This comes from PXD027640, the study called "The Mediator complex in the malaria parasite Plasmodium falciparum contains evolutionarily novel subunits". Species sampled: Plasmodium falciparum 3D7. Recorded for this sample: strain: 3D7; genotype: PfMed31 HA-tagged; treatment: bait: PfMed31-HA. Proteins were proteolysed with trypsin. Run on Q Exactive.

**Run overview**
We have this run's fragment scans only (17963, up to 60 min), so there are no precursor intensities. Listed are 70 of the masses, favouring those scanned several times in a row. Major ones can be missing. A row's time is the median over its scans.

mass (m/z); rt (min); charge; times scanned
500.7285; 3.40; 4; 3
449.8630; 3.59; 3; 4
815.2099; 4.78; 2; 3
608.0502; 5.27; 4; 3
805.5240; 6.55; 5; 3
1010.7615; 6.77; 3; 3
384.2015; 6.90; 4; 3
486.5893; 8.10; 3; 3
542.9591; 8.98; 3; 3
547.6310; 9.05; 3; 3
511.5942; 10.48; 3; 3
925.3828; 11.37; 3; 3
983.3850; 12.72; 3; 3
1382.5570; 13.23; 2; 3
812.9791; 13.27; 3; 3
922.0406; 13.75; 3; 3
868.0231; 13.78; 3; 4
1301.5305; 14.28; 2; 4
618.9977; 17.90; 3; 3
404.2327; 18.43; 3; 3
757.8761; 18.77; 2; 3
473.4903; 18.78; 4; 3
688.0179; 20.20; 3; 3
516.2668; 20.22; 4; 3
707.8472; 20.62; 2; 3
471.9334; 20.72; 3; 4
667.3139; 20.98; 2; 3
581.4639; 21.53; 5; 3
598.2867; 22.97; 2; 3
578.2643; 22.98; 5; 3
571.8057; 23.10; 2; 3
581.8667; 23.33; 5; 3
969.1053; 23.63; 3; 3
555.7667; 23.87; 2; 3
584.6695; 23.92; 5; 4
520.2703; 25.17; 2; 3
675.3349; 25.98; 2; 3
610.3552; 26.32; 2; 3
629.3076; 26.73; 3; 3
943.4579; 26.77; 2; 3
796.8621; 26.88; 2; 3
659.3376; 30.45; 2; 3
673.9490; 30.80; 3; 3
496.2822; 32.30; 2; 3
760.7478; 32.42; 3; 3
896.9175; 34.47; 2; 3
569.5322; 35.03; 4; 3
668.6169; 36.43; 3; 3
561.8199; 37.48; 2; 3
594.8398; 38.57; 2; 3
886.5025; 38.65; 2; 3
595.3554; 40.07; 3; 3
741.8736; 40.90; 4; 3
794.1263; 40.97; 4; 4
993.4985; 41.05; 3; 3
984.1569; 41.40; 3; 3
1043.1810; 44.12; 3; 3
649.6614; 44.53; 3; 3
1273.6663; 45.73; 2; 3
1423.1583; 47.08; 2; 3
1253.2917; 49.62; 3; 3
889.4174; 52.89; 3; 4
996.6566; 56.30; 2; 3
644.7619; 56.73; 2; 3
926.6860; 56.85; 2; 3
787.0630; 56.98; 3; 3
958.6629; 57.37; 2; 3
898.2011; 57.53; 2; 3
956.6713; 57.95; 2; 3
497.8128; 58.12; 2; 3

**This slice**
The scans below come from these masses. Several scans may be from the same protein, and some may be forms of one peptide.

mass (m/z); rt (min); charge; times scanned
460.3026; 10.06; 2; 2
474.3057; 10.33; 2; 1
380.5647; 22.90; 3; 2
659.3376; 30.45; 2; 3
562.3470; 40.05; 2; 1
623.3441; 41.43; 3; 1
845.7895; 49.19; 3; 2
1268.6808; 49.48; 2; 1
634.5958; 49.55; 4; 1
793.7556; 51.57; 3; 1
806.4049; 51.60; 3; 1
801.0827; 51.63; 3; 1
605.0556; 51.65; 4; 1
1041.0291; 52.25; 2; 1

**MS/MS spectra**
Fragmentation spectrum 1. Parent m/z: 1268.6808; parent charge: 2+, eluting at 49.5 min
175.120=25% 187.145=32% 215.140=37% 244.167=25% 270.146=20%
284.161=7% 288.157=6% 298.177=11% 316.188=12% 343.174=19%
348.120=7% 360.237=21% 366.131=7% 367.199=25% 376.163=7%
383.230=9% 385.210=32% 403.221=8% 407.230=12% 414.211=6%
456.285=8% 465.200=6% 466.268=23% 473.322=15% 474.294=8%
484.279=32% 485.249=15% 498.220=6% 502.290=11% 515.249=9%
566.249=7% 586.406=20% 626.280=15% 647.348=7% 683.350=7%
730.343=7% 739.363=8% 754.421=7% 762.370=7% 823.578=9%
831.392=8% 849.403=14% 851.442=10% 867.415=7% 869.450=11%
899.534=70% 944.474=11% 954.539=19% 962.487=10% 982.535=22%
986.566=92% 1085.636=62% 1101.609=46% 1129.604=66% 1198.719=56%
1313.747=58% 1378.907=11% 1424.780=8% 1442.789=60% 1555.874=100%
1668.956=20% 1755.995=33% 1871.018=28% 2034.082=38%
Labelled peaks: 175.120 y1 +R, 360.237 y3 +GK, 473.322 y4 +I, 586.406 y5 +I, 899.534 y8 +PSE, 986.566 y9 +S, 1085.636 y10 +V, 1198.719 y11 +I, 1313.747 y12 +D, 1442.789 y13 +E, 1555.874 y14 +L, 1668.956 y15 +I, 1755.995 y16 +S, 1871.018 y17 +D, 2034.082 y18 +Y, 215.140 b2 +TL, 316.188 b3 +T, 403.221 b4 +S, 502.290 b5 +V, 867.415 b8 +YDS, 1424.780 y13-H2O, 298.177 b3-H2O, 385.210 b4-H2O, 484.279 b5-H2O, 647.348 b6-H2O, 762.370 b7-H2O, 849.403 b8-H2O, 962.487 b9-H2O, 187.145 a2, 474.294 a5, 270.146 TSV-H2O internal, 284.161 VSP internal, 288.157 TSV internal, 348.120 YDS-H2O internal, 366.131 YDS internal, 465.200 SVYD internal
Match: TLTSVYDSILEDIVSPSEIIGKR as its M+1 isotope
Assignment confidence: 0.99
Could also be: -

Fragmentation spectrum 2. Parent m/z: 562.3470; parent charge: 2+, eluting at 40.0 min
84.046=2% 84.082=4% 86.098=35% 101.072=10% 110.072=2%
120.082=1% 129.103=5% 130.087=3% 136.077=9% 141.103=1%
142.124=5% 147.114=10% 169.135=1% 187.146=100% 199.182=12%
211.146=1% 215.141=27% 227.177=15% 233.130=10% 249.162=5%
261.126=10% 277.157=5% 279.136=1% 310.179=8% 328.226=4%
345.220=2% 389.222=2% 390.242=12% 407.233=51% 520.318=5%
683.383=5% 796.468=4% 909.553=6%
Labelled peaks: 147.114 y1 +K, 310.179 y2 +Y, 407.233 y3 +P, 520.318 y4 +I, 683.383 y5 +Y, 796.468 y6 +I, 909.553 y7 +L, 215.141 b2 +TI, 328.226 b3 +L, 129.103 y1-H2O, 130.087 y1-NH3, 389.222 y3-H2O, 187.146 a2, 199.182 IL-CO internal, 211.146 IP internal, 227.177 IL internal, 233.130 PY-CO internal, 249.162 IY-CO internal, 261.126 PY internal, 277.157 IY internal, 390.242 LIY internal, 84.082 immonium K-NH3, 86.098 immonium L/I, 136.077 immonium Y
Match: TILIYIPYK
Assignment confidence: 0.90
Could also be: -

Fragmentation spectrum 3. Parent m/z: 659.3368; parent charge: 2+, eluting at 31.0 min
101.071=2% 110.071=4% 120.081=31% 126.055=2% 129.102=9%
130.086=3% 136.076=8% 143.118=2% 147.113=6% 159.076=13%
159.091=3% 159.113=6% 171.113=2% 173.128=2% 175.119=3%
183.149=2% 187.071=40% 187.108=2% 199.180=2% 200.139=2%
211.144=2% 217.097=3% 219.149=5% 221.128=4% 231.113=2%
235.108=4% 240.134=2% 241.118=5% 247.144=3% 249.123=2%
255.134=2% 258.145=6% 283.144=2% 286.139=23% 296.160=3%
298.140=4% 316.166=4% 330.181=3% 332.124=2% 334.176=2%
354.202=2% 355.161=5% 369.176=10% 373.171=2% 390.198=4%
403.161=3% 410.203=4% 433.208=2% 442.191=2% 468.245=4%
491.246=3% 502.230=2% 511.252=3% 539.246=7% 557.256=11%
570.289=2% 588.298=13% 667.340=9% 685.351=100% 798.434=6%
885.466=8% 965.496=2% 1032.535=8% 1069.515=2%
Labelled peaks: 147.113 y1 +K, 390.198 y3 +NE, 491.246 y4 +T, 588.298 y5 +P, 685.351 y6 +P, 798.434 y7 +L, 885.466 y8 +S, 1032.535 y9 +F, 187.071 b2 +DA, 286.139 b3 +V, 433.208 b4 +F, 129.102 y1-H2O, 130.086 y1-NH3, 373.171 y3-NH3, 570.289 y5-H2O, 667.340 y6-H2O, 334.176 y6-H2O^2+, 502.230 b5-H2O, 159.076 a2, 258.145 a3, 143.118 AV-CO internal, 171.113 AV internal, 183.149 LP-CO internal, 211.144 LP internal, 217.097 FS-H2O internal, 219.149 VF-CO internal, 235.108 FS internal, 247.144 VF internal, 296.160 PPT internal, 410.203 PPTN internal, 442.191 PTNE internal, 539.246 PPTNE internal, 120.081 immonium F
Match: DAVFSLPPTNEK
Assignment confidence: 0.99
Could also be: -

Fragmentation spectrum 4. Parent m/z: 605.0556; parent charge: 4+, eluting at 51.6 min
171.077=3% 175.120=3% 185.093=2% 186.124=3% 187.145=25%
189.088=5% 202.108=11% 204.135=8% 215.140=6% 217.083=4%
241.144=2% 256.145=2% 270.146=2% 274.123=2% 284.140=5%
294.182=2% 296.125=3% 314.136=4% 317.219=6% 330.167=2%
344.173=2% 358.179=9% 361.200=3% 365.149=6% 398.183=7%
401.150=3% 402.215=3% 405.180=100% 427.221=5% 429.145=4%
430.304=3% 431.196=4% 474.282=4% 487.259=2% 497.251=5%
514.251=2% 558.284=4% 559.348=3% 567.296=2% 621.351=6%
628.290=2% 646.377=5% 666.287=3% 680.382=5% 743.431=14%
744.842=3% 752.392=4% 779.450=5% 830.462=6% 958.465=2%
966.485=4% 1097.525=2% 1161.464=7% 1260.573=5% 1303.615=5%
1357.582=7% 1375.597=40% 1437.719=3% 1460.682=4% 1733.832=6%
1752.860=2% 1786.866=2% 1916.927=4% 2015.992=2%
Labelled peaks: 204.135 y2 +GK, 317.219 y3 +I, 430.304 y4 +I, 559.348 y5 +E, 646.377 y6 +S, 743.431 y7 +P, 830.462 y8 +S, 1752.860 y16, 958.465 y17^2+ +Y, 215.140 b2 +TL, 1260.573 b11, 1375.597 b12 +D, 186.124 y2-H2O, 1357.582 b12-H2O, 187.145 a2, 296.125 PSE-H2O internal, 314.136 PSE internal, 330.167 SEI internal, 427.221 PSEI internal
Match: TLTSVYDSILEDIVSPSEIIGK with a calcium ion in place of two protons (+37.947 Da); the site is not settled
Assignment confidence: 0.90
Could also be: -

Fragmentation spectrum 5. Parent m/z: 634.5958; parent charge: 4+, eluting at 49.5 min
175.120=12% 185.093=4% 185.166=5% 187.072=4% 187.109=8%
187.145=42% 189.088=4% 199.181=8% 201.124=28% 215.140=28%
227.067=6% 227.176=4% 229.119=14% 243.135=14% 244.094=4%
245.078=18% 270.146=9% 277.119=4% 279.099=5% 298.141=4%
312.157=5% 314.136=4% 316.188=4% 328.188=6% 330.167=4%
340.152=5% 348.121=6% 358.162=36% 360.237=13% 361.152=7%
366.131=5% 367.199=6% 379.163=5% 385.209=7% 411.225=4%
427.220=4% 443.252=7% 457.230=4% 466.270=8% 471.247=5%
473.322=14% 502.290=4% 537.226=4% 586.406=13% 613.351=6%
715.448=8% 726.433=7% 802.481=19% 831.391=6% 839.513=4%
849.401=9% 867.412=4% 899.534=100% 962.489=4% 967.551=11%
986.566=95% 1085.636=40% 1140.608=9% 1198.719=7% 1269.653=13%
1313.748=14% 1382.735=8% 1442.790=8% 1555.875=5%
Labelled peaks: 175.120 y1 +R, 360.237 y3 +GK, 473.322 y4 +I, 586.406 y5 +I, 715.448 y6 +E, 802.481 y7 +S, 899.534 y8 +P, 986.566 y9 +S, 1085.636 y10 +V, 1198.719 y11 +I, 1313.748 y12 +D, 1442.790 y13 +E, 1555.875 y14 +L, 215.140 b2 +TL, 316.188 b3 +T, 502.290 b5 +SV, 867.412 b8 +YDS, 385.209 b4-H2O, 849.401 b8-H2O, 962.489 b9-H2O, 187.145 a2, 185.093 SP internal, 187.109 SV internal, 189.088 TS internal, 199.181 IL-CO internal, 201.124 SI internal, 227.067 ED-H2O internal, 227.176 IL internal, 229.119 DI internal, 243.135 LE internal, 245.078 ED internal, 279.099 YD internal, 312.157 SEI-H2O internal, 314.136 PSE internal, 328.188 DIV internal, 330.167 SEI internal, 340.152 LED-H2O internal, 348.121 YDS-H2O internal, 358.162 LED internal, 366.131 YDS internal, 427.220 PSEI internal, 443.252 SILE internal, 457.230 EDIV internal, 471.247 ILED internal
Match: TLTSVYDSILEDIVSPSEIIGKR
Assignment confidence: 0.99
Could also be: -

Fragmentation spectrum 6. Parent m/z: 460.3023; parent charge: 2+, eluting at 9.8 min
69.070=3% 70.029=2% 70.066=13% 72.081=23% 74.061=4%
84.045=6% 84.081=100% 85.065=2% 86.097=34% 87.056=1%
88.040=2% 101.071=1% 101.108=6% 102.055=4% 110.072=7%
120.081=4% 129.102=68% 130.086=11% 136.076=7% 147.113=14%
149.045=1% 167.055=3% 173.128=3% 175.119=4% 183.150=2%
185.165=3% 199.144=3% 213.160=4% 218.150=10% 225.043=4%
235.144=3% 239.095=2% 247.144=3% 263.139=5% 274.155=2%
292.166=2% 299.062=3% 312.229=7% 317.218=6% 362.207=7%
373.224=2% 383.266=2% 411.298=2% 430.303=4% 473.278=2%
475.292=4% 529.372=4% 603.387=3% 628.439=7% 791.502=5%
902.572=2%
Labelled peaks: 147.113 y1 +K, 218.150 y2 +A, 317.218 y3 +V, 430.303 y4 +L, 529.372 y5 +V, 628.439 y6 +V, 791.502 y7 +Y, 292.166 b2 +KY, 603.387 b5 +VVL, 129.102 y1-H2O, 130.086 y1-NH3, 274.155 b2-H2O, 373.224 b3-H2O, 473.278 b4-NH3, 101.108 a1, 312.229 VVL internal, 362.207 YVV internal, 383.266 VLVA internal, 411.298 VVLV internal, 475.292 YVVL internal, 72.081 immonium V, 84.081 immonium K-NH3, 86.097 immonium L/I, 136.076 immonium Y
Match: KYVVLVAK
Assignment confidence: 0.99
Could also be: -

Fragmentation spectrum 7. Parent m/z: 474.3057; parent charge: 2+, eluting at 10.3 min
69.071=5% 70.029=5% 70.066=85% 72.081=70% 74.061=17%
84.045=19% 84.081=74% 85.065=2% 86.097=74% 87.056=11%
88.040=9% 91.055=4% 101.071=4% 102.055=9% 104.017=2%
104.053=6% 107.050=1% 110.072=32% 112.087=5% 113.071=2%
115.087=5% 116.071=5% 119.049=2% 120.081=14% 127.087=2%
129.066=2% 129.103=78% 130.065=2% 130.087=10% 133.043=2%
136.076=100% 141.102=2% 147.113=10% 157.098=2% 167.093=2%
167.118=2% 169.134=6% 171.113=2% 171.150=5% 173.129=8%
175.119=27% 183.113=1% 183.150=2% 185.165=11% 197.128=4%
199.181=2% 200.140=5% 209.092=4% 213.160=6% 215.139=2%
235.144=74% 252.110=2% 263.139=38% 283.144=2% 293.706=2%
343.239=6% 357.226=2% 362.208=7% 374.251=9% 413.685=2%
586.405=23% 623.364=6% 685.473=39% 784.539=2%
Labelled peaks: 175.119 y1 +R, 374.251 y3 +AK, 586.405 y5 +LV, 293.706 y5^2+, 685.473 y6 +V, 343.239 y6^2+, 784.539 y7 +V, 263.139 b2 +YV, 362.208 b3 +V, 357.226 y3-NH3, 235.144 a2, 171.113 VA internal, 185.165 VL-CO internal, 200.140 AK internal, 213.160 VL internal, 72.081 immonium V, 84.081 immonium K-NH3, 86.097 immonium L/I, 112.087 immonium R-NH3, 136.076 immonium Y
Match: YVVLVAKR
Assignment confidence: 0.95
Could also be: -

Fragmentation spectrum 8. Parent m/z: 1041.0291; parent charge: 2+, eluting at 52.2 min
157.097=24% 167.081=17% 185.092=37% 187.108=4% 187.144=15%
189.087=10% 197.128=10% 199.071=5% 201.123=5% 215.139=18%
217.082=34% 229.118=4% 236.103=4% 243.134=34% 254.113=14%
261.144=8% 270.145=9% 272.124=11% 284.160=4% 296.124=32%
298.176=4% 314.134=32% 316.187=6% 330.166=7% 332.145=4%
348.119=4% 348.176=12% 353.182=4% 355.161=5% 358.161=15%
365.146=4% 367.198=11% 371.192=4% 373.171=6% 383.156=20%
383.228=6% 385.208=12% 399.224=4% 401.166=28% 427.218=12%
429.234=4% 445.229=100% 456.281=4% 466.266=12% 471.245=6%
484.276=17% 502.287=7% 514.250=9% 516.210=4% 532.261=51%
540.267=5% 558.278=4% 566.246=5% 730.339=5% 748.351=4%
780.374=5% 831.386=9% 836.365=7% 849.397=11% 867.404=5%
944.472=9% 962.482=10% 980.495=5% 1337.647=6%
Against scan 5, the neutral mass is about 454.31 Da lighter. Shared peaks include scan 5's b2, b3, b5 and b8. Moved by the same mass: that scan's y6 to 261.144 (y2 here), y7 to 348.176 (y3 here), y8 to 445.229 (y4 here), y9 to 532.261 (y5 here).
Labelled peaks: 261.144 y2 +EI, 348.176 y3 +S, 445.229 y4 +P, 532.261 y5 +S, 215.139 b2 +TL, 316.187 b3 +T, 502.287 b5 +SV, 780.374 b7 +YD, 867.404 b8 +S, 980.495 b9 +I, 1337.647 b12 +LED, 243.134 y2-H2O, 330.166 y3-H2O, 427.218 y4-H2O, 514.250 y5-H2O, 197.128 b2-H2O, 298.176 b3-H2O, 385.208 b4-H2O, 484.276 b5-H2O, 849.397 b8-H2O, 962.482 b9-H2O, 187.144 a2, 157.097 SP-CO internal, 167.081 SP-H2O internal, 185.092 SP internal, 187.108 SV internal, 189.087 TS internal, 199.071 SE-H2O internal, 201.123 SI internal, 217.082 SE internal, 229.118 DI internal, 254.113 SPS-H2O internal, 272.124 SPS internal, 284.160 VSP internal, 296.124 PSE-H2O internal, 314.134 PSE internal, 358.161 LED internal, 371.192 VSPS internal, 401.166 SPSE internal, 429.234 DSIL internal, 471.245 ILED internal
Match: TLTSVYDSILEDIVSPSEI
Assignment confidence: 0.99
Could also be: -

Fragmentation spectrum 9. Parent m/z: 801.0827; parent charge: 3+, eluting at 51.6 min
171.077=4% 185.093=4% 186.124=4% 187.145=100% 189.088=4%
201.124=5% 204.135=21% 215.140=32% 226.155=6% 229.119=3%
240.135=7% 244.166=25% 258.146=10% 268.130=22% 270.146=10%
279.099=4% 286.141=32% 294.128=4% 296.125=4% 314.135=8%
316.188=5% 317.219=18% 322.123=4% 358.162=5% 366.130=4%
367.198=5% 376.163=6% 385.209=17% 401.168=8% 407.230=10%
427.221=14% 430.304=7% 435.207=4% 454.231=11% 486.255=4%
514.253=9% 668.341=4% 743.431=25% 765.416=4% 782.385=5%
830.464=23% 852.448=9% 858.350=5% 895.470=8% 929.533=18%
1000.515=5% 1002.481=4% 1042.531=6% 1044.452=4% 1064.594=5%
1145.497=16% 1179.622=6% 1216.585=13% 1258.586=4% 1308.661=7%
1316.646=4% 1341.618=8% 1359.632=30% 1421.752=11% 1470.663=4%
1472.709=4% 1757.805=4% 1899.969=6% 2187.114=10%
Labelled peaks: no ion series assigned
Match: none found

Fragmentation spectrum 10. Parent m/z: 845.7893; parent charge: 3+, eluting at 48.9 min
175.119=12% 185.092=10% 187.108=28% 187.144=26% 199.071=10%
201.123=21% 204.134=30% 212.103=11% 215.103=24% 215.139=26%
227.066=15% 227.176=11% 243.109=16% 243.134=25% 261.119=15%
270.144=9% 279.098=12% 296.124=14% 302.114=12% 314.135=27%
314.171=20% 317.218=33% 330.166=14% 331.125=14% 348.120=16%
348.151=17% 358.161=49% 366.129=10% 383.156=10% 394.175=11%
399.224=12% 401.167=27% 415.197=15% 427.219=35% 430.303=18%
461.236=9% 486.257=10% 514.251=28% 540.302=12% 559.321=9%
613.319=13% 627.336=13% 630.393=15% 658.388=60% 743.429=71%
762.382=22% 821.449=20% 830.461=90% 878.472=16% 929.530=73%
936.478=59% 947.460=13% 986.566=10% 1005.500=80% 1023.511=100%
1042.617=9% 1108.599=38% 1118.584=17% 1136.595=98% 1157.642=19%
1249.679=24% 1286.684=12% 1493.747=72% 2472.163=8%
Against scan 4, this peptide measures about 118.15 Da heavier. Recurring here: that scan's y2, y3, y4, y7 and y8. Moved by the same mass: scan 4's b12 to 1493.747 (b13 here).
Labelled peaks: 204.134 y2 +GK, 317.218 y3 +I, 430.303 y4 +I, 743.429 y7 +PSE, 830.461 y8 +S, 929.530 y9 +V, 1042.617 y10 +I, 1157.642 y11 +D, 1286.684 y12 +E, 559.321 b5, 658.388 b6 +V, 821.449 b7 +Y, 936.478 b8 +D, 1023.511 b9 +S, 1136.595 b10 +I, 1249.679 b11 +L, 1493.747 b13 +ED, 187.108 y2-NH3, 1005.500 b9-H2O, 1118.584 b10-H2O, 630.393 a6, 1108.599 a10, 185.092 SP internal, 187.144 TL-CO internal, 201.123 SI internal, 215.139 TL internal, 227.176 IL internal, 243.134 LE internal, 279.098 YD internal, 296.124 PSE-H2O internal, 314.135 PSE internal, 330.166 SEI internal, 348.120 YDS-H2O internal, 358.161 LED internal, 366.129 YDS internal, 401.167 SPSE internal, 427.219 PSEI internal, 540.302 PSEII internal
Match: RTLTSVYDSILEDIVSPSEIIGK
Assignment confidence: 0.99
Could also be: -

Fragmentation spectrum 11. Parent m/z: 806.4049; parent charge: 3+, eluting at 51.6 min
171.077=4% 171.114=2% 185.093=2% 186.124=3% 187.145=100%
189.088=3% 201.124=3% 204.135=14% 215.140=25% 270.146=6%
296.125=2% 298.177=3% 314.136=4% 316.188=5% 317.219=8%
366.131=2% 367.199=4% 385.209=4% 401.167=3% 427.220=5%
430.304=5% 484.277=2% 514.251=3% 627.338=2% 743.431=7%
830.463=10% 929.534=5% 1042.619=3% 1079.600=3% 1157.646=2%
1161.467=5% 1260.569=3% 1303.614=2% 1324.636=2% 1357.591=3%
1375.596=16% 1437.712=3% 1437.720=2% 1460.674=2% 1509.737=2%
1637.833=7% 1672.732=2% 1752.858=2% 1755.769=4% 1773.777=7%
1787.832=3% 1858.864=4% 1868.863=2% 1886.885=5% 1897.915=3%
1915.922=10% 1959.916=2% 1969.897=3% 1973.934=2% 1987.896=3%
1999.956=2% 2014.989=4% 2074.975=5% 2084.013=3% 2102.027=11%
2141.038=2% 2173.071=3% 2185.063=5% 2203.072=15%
Labelled peaks: no ion series assigned
Match: not identified

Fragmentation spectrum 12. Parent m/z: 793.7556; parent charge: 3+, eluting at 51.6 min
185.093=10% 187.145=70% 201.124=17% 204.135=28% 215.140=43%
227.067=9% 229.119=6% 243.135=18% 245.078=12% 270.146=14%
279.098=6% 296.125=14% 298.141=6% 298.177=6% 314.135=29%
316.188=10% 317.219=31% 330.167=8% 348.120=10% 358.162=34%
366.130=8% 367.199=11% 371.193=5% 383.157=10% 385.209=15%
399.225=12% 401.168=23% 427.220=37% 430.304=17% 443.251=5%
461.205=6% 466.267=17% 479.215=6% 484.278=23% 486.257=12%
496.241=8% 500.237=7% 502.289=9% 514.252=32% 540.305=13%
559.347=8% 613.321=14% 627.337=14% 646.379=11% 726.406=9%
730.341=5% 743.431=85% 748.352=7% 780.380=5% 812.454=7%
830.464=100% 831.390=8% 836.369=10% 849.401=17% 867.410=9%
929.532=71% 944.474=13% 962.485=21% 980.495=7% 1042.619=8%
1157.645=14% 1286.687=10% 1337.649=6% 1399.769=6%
Compared with scan 4, this peptide measures about 37.95 Da lighter. Recurring here: scan 4's b2, y2, y3, y4, y5, y6, y7 and y8. Moved by the same mass: scan 4's b12 to 1337.649.
Labelled peaks: 204.135 y2 +GK, 317.219 y3 +I, 430.304 y4 +I, 559.347 y5 +E, 646.379 y6 +S, 743.431 y7 +P, 830.464 y8 +S, 929.532 y9 +V, 1042.619 y10 +I, 1157.645 y11 +D, 1286.687 y12 +E, 1399.769 y13 +L, 215.140 b2 +TL, 316.188 b3 +T, 502.289 b5 +SV, 780.380 b7 +YD, 867.410 b8 +S, 980.495 b9 +I, 1337.649 b12 +LED, 726.406 y7-NH3, 812.454 y8-H2O, 298.177 b3-H2O, 385.209 b4-H2O, 484.278 b5-H2O, 849.401 b8-H2O, 962.485 b9-H2O, 187.145 a2, 185.093 SP internal, 201.124 SI internal, 227.067 ED-H2O internal, 229.119 DI internal, 243.135 LE internal, 245.078 ED internal, 279.098 YD internal, 296.125 PSE-H2O internal, 314.135 PSE internal, 330.167 SEI internal, 348.120 YDS-H2O internal, 358.162 LED internal, 366.130 YDS internal, 371.193 VSPS internal, 401.168 SPSE internal, 427.220 PSEI internal, 443.251 SILE internal, 479.215 YDSI internal, 540.305 PSEII internal
Match: TLTSVYDSILEDIVSPSEIIGK
Assignment confidence: 0.99
Could also be: -

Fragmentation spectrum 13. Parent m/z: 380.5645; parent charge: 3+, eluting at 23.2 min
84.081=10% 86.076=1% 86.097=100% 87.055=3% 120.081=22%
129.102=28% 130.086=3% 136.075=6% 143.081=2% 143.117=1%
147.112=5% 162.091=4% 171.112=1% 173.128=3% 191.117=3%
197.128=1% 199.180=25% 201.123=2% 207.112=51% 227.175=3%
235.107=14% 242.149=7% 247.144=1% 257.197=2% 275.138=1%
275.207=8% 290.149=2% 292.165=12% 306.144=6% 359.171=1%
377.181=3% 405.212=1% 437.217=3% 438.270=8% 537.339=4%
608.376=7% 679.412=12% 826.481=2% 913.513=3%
Labelled peaks: 147.112 y1 +K, 275.207 y2 +K, 438.270 y3 +Y, 537.339 y4 +V, 608.376 y5 +A, 679.412 y6 +A, 826.481 y7 +F, 913.513 y8 +S, 227.175 b2 +LI, 129.102 y1-H2O, 130.086 y1-NH3, 257.197 y2-H2O, 199.180 a2, 143.081 AA internal, 143.117 AV-CO internal, 171.112 AV internal, 173.128 IS-CO internal, 201.123 IS internal, 207.112 SF-CO internal, 235.107 SF internal, 242.149 AAV internal, 290.149 FAA internal, 292.165 YK internal, 306.144 SFA internal, 377.181 SFAA internal, 405.212 AAVY internal, 84.081 immonium K-NH3, 86.097 immonium L/I, 120.081 immonium F, 136.075 immonium Y
Match: LISFAAVYKK
Assignment confidence: 0.99
Could also be: -

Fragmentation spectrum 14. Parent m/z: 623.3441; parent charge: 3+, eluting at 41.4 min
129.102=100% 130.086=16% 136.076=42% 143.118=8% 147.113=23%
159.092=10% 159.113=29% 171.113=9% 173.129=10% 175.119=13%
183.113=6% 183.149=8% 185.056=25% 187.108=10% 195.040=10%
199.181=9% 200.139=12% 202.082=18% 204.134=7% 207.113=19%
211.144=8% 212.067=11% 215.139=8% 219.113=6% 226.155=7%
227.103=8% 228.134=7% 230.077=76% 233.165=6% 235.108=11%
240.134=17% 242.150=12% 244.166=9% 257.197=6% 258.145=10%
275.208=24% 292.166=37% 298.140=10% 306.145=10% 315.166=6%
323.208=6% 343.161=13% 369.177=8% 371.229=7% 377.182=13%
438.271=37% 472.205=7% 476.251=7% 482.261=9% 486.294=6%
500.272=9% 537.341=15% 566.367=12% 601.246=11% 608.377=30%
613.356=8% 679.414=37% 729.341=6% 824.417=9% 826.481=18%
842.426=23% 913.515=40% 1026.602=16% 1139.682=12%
Relative to scan 13, this peptide measures about 728.34 Da heavier. Shared peaks include that scan's y1, y2, y3, y4, y5, y6, y7 and y8.
Labelled peaks: 147.113 y1 +K, 275.208 y2 +K, 438.271 y3 +Y, 537.341 y4 +V, 608.377 y5 +A, 679.414 y6 +A, 826.481 y7 +F, 913.515 y8 +S, 1026.602 y9 +I, 1139.682 y10 +L, 230.077 b2 +DN, 343.161 b3 +I, 472.205 b4 +E, 601.246 b5 +E, 729.341 b6 +K, 842.426 b7 +L, 129.102 y1-H2O, 130.086 y1-NH3, 257.197 y2-H2O, 212.067 b2-H2O, 824.417 b7-H2O, 202.082 a2, 315.166 a3, 143.118 AV-CO internal, 171.113 AV internal, 200.139 NI-CO internal, 207.113 SF-CO internal, 219.113 FA internal, 228.134 NI internal, 235.108 SF internal, 240.134 EK-H2O internal, 242.150 AAV internal, 258.145 EK internal, 292.166 YK internal, 306.145 SFA internal, 371.229 EKL internal, 377.182 SFAA internal, 500.272 IEEK internal, 136.076 immonium Y
Match: DNIEEKLISFAAVYKK
Assignment confidence: 0.99
Could also be: -

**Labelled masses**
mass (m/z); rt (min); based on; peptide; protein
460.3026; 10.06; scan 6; KYVVLVAK; 40S ribosomal protein S7 (Q8IET7)
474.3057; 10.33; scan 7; YVVLVAKR; 40S ribosomal protein S7 (Q8IET7)
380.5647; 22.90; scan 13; LISFAAVYKK; 40S ribosomal protein S7 (Q8IET7)
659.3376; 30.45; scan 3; DAVFSLPPTNEK; 40S ribosomal protein S7 (Q8IET7)
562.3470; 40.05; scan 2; TILIYIPYK; 40S ribosomal protein S7 (Q8IET7)
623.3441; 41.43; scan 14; DNIEEKLISFAAVYKK; 40S ribosomal protein S7 (Q8IET7)
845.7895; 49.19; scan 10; RTLTSVYDSILEDIVSPSEIIGK; 40S ribosomal protein S7 (Q8IET7)
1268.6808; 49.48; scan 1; TLTSVYDSILEDIVSPSEIIGKR as its M+1 isotope; 40S ribosomal protein S7 (Q8IET7)
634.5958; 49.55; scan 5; TLTSVYDSILEDIVSPSEIIGKR; 40S ribosomal protein S7 (Q8IET7)
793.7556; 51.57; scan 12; TLTSVYDSILEDIVSPSEIIGK; 40S ribosomal protein S7 (Q8IET7)
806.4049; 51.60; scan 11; unlabelled; -
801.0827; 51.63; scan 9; unlabelled; -
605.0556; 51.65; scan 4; TLTSVYDSILEDIVSPSEIIGK with a calcium ion in place of two protons (+37.947 Da); the site is not settled; 40S ribosomal protein S7 (Q8IET7)
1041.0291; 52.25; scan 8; TLTSVYDSILEDIVSPSEI; 40S ribosomal protein S7 (Q8IET7)

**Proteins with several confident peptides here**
- Scans 1, 2, 3, 4, 5, 6, 7, 8, 10, 12, 13 and 14: 10 peptides of 40S ribosomal protein S7 (PF3D7_1302800, Q8IET7). These scans cover residues 59-67, 90-98, 117-140, 163-178 and 183-194 of its 194 residues.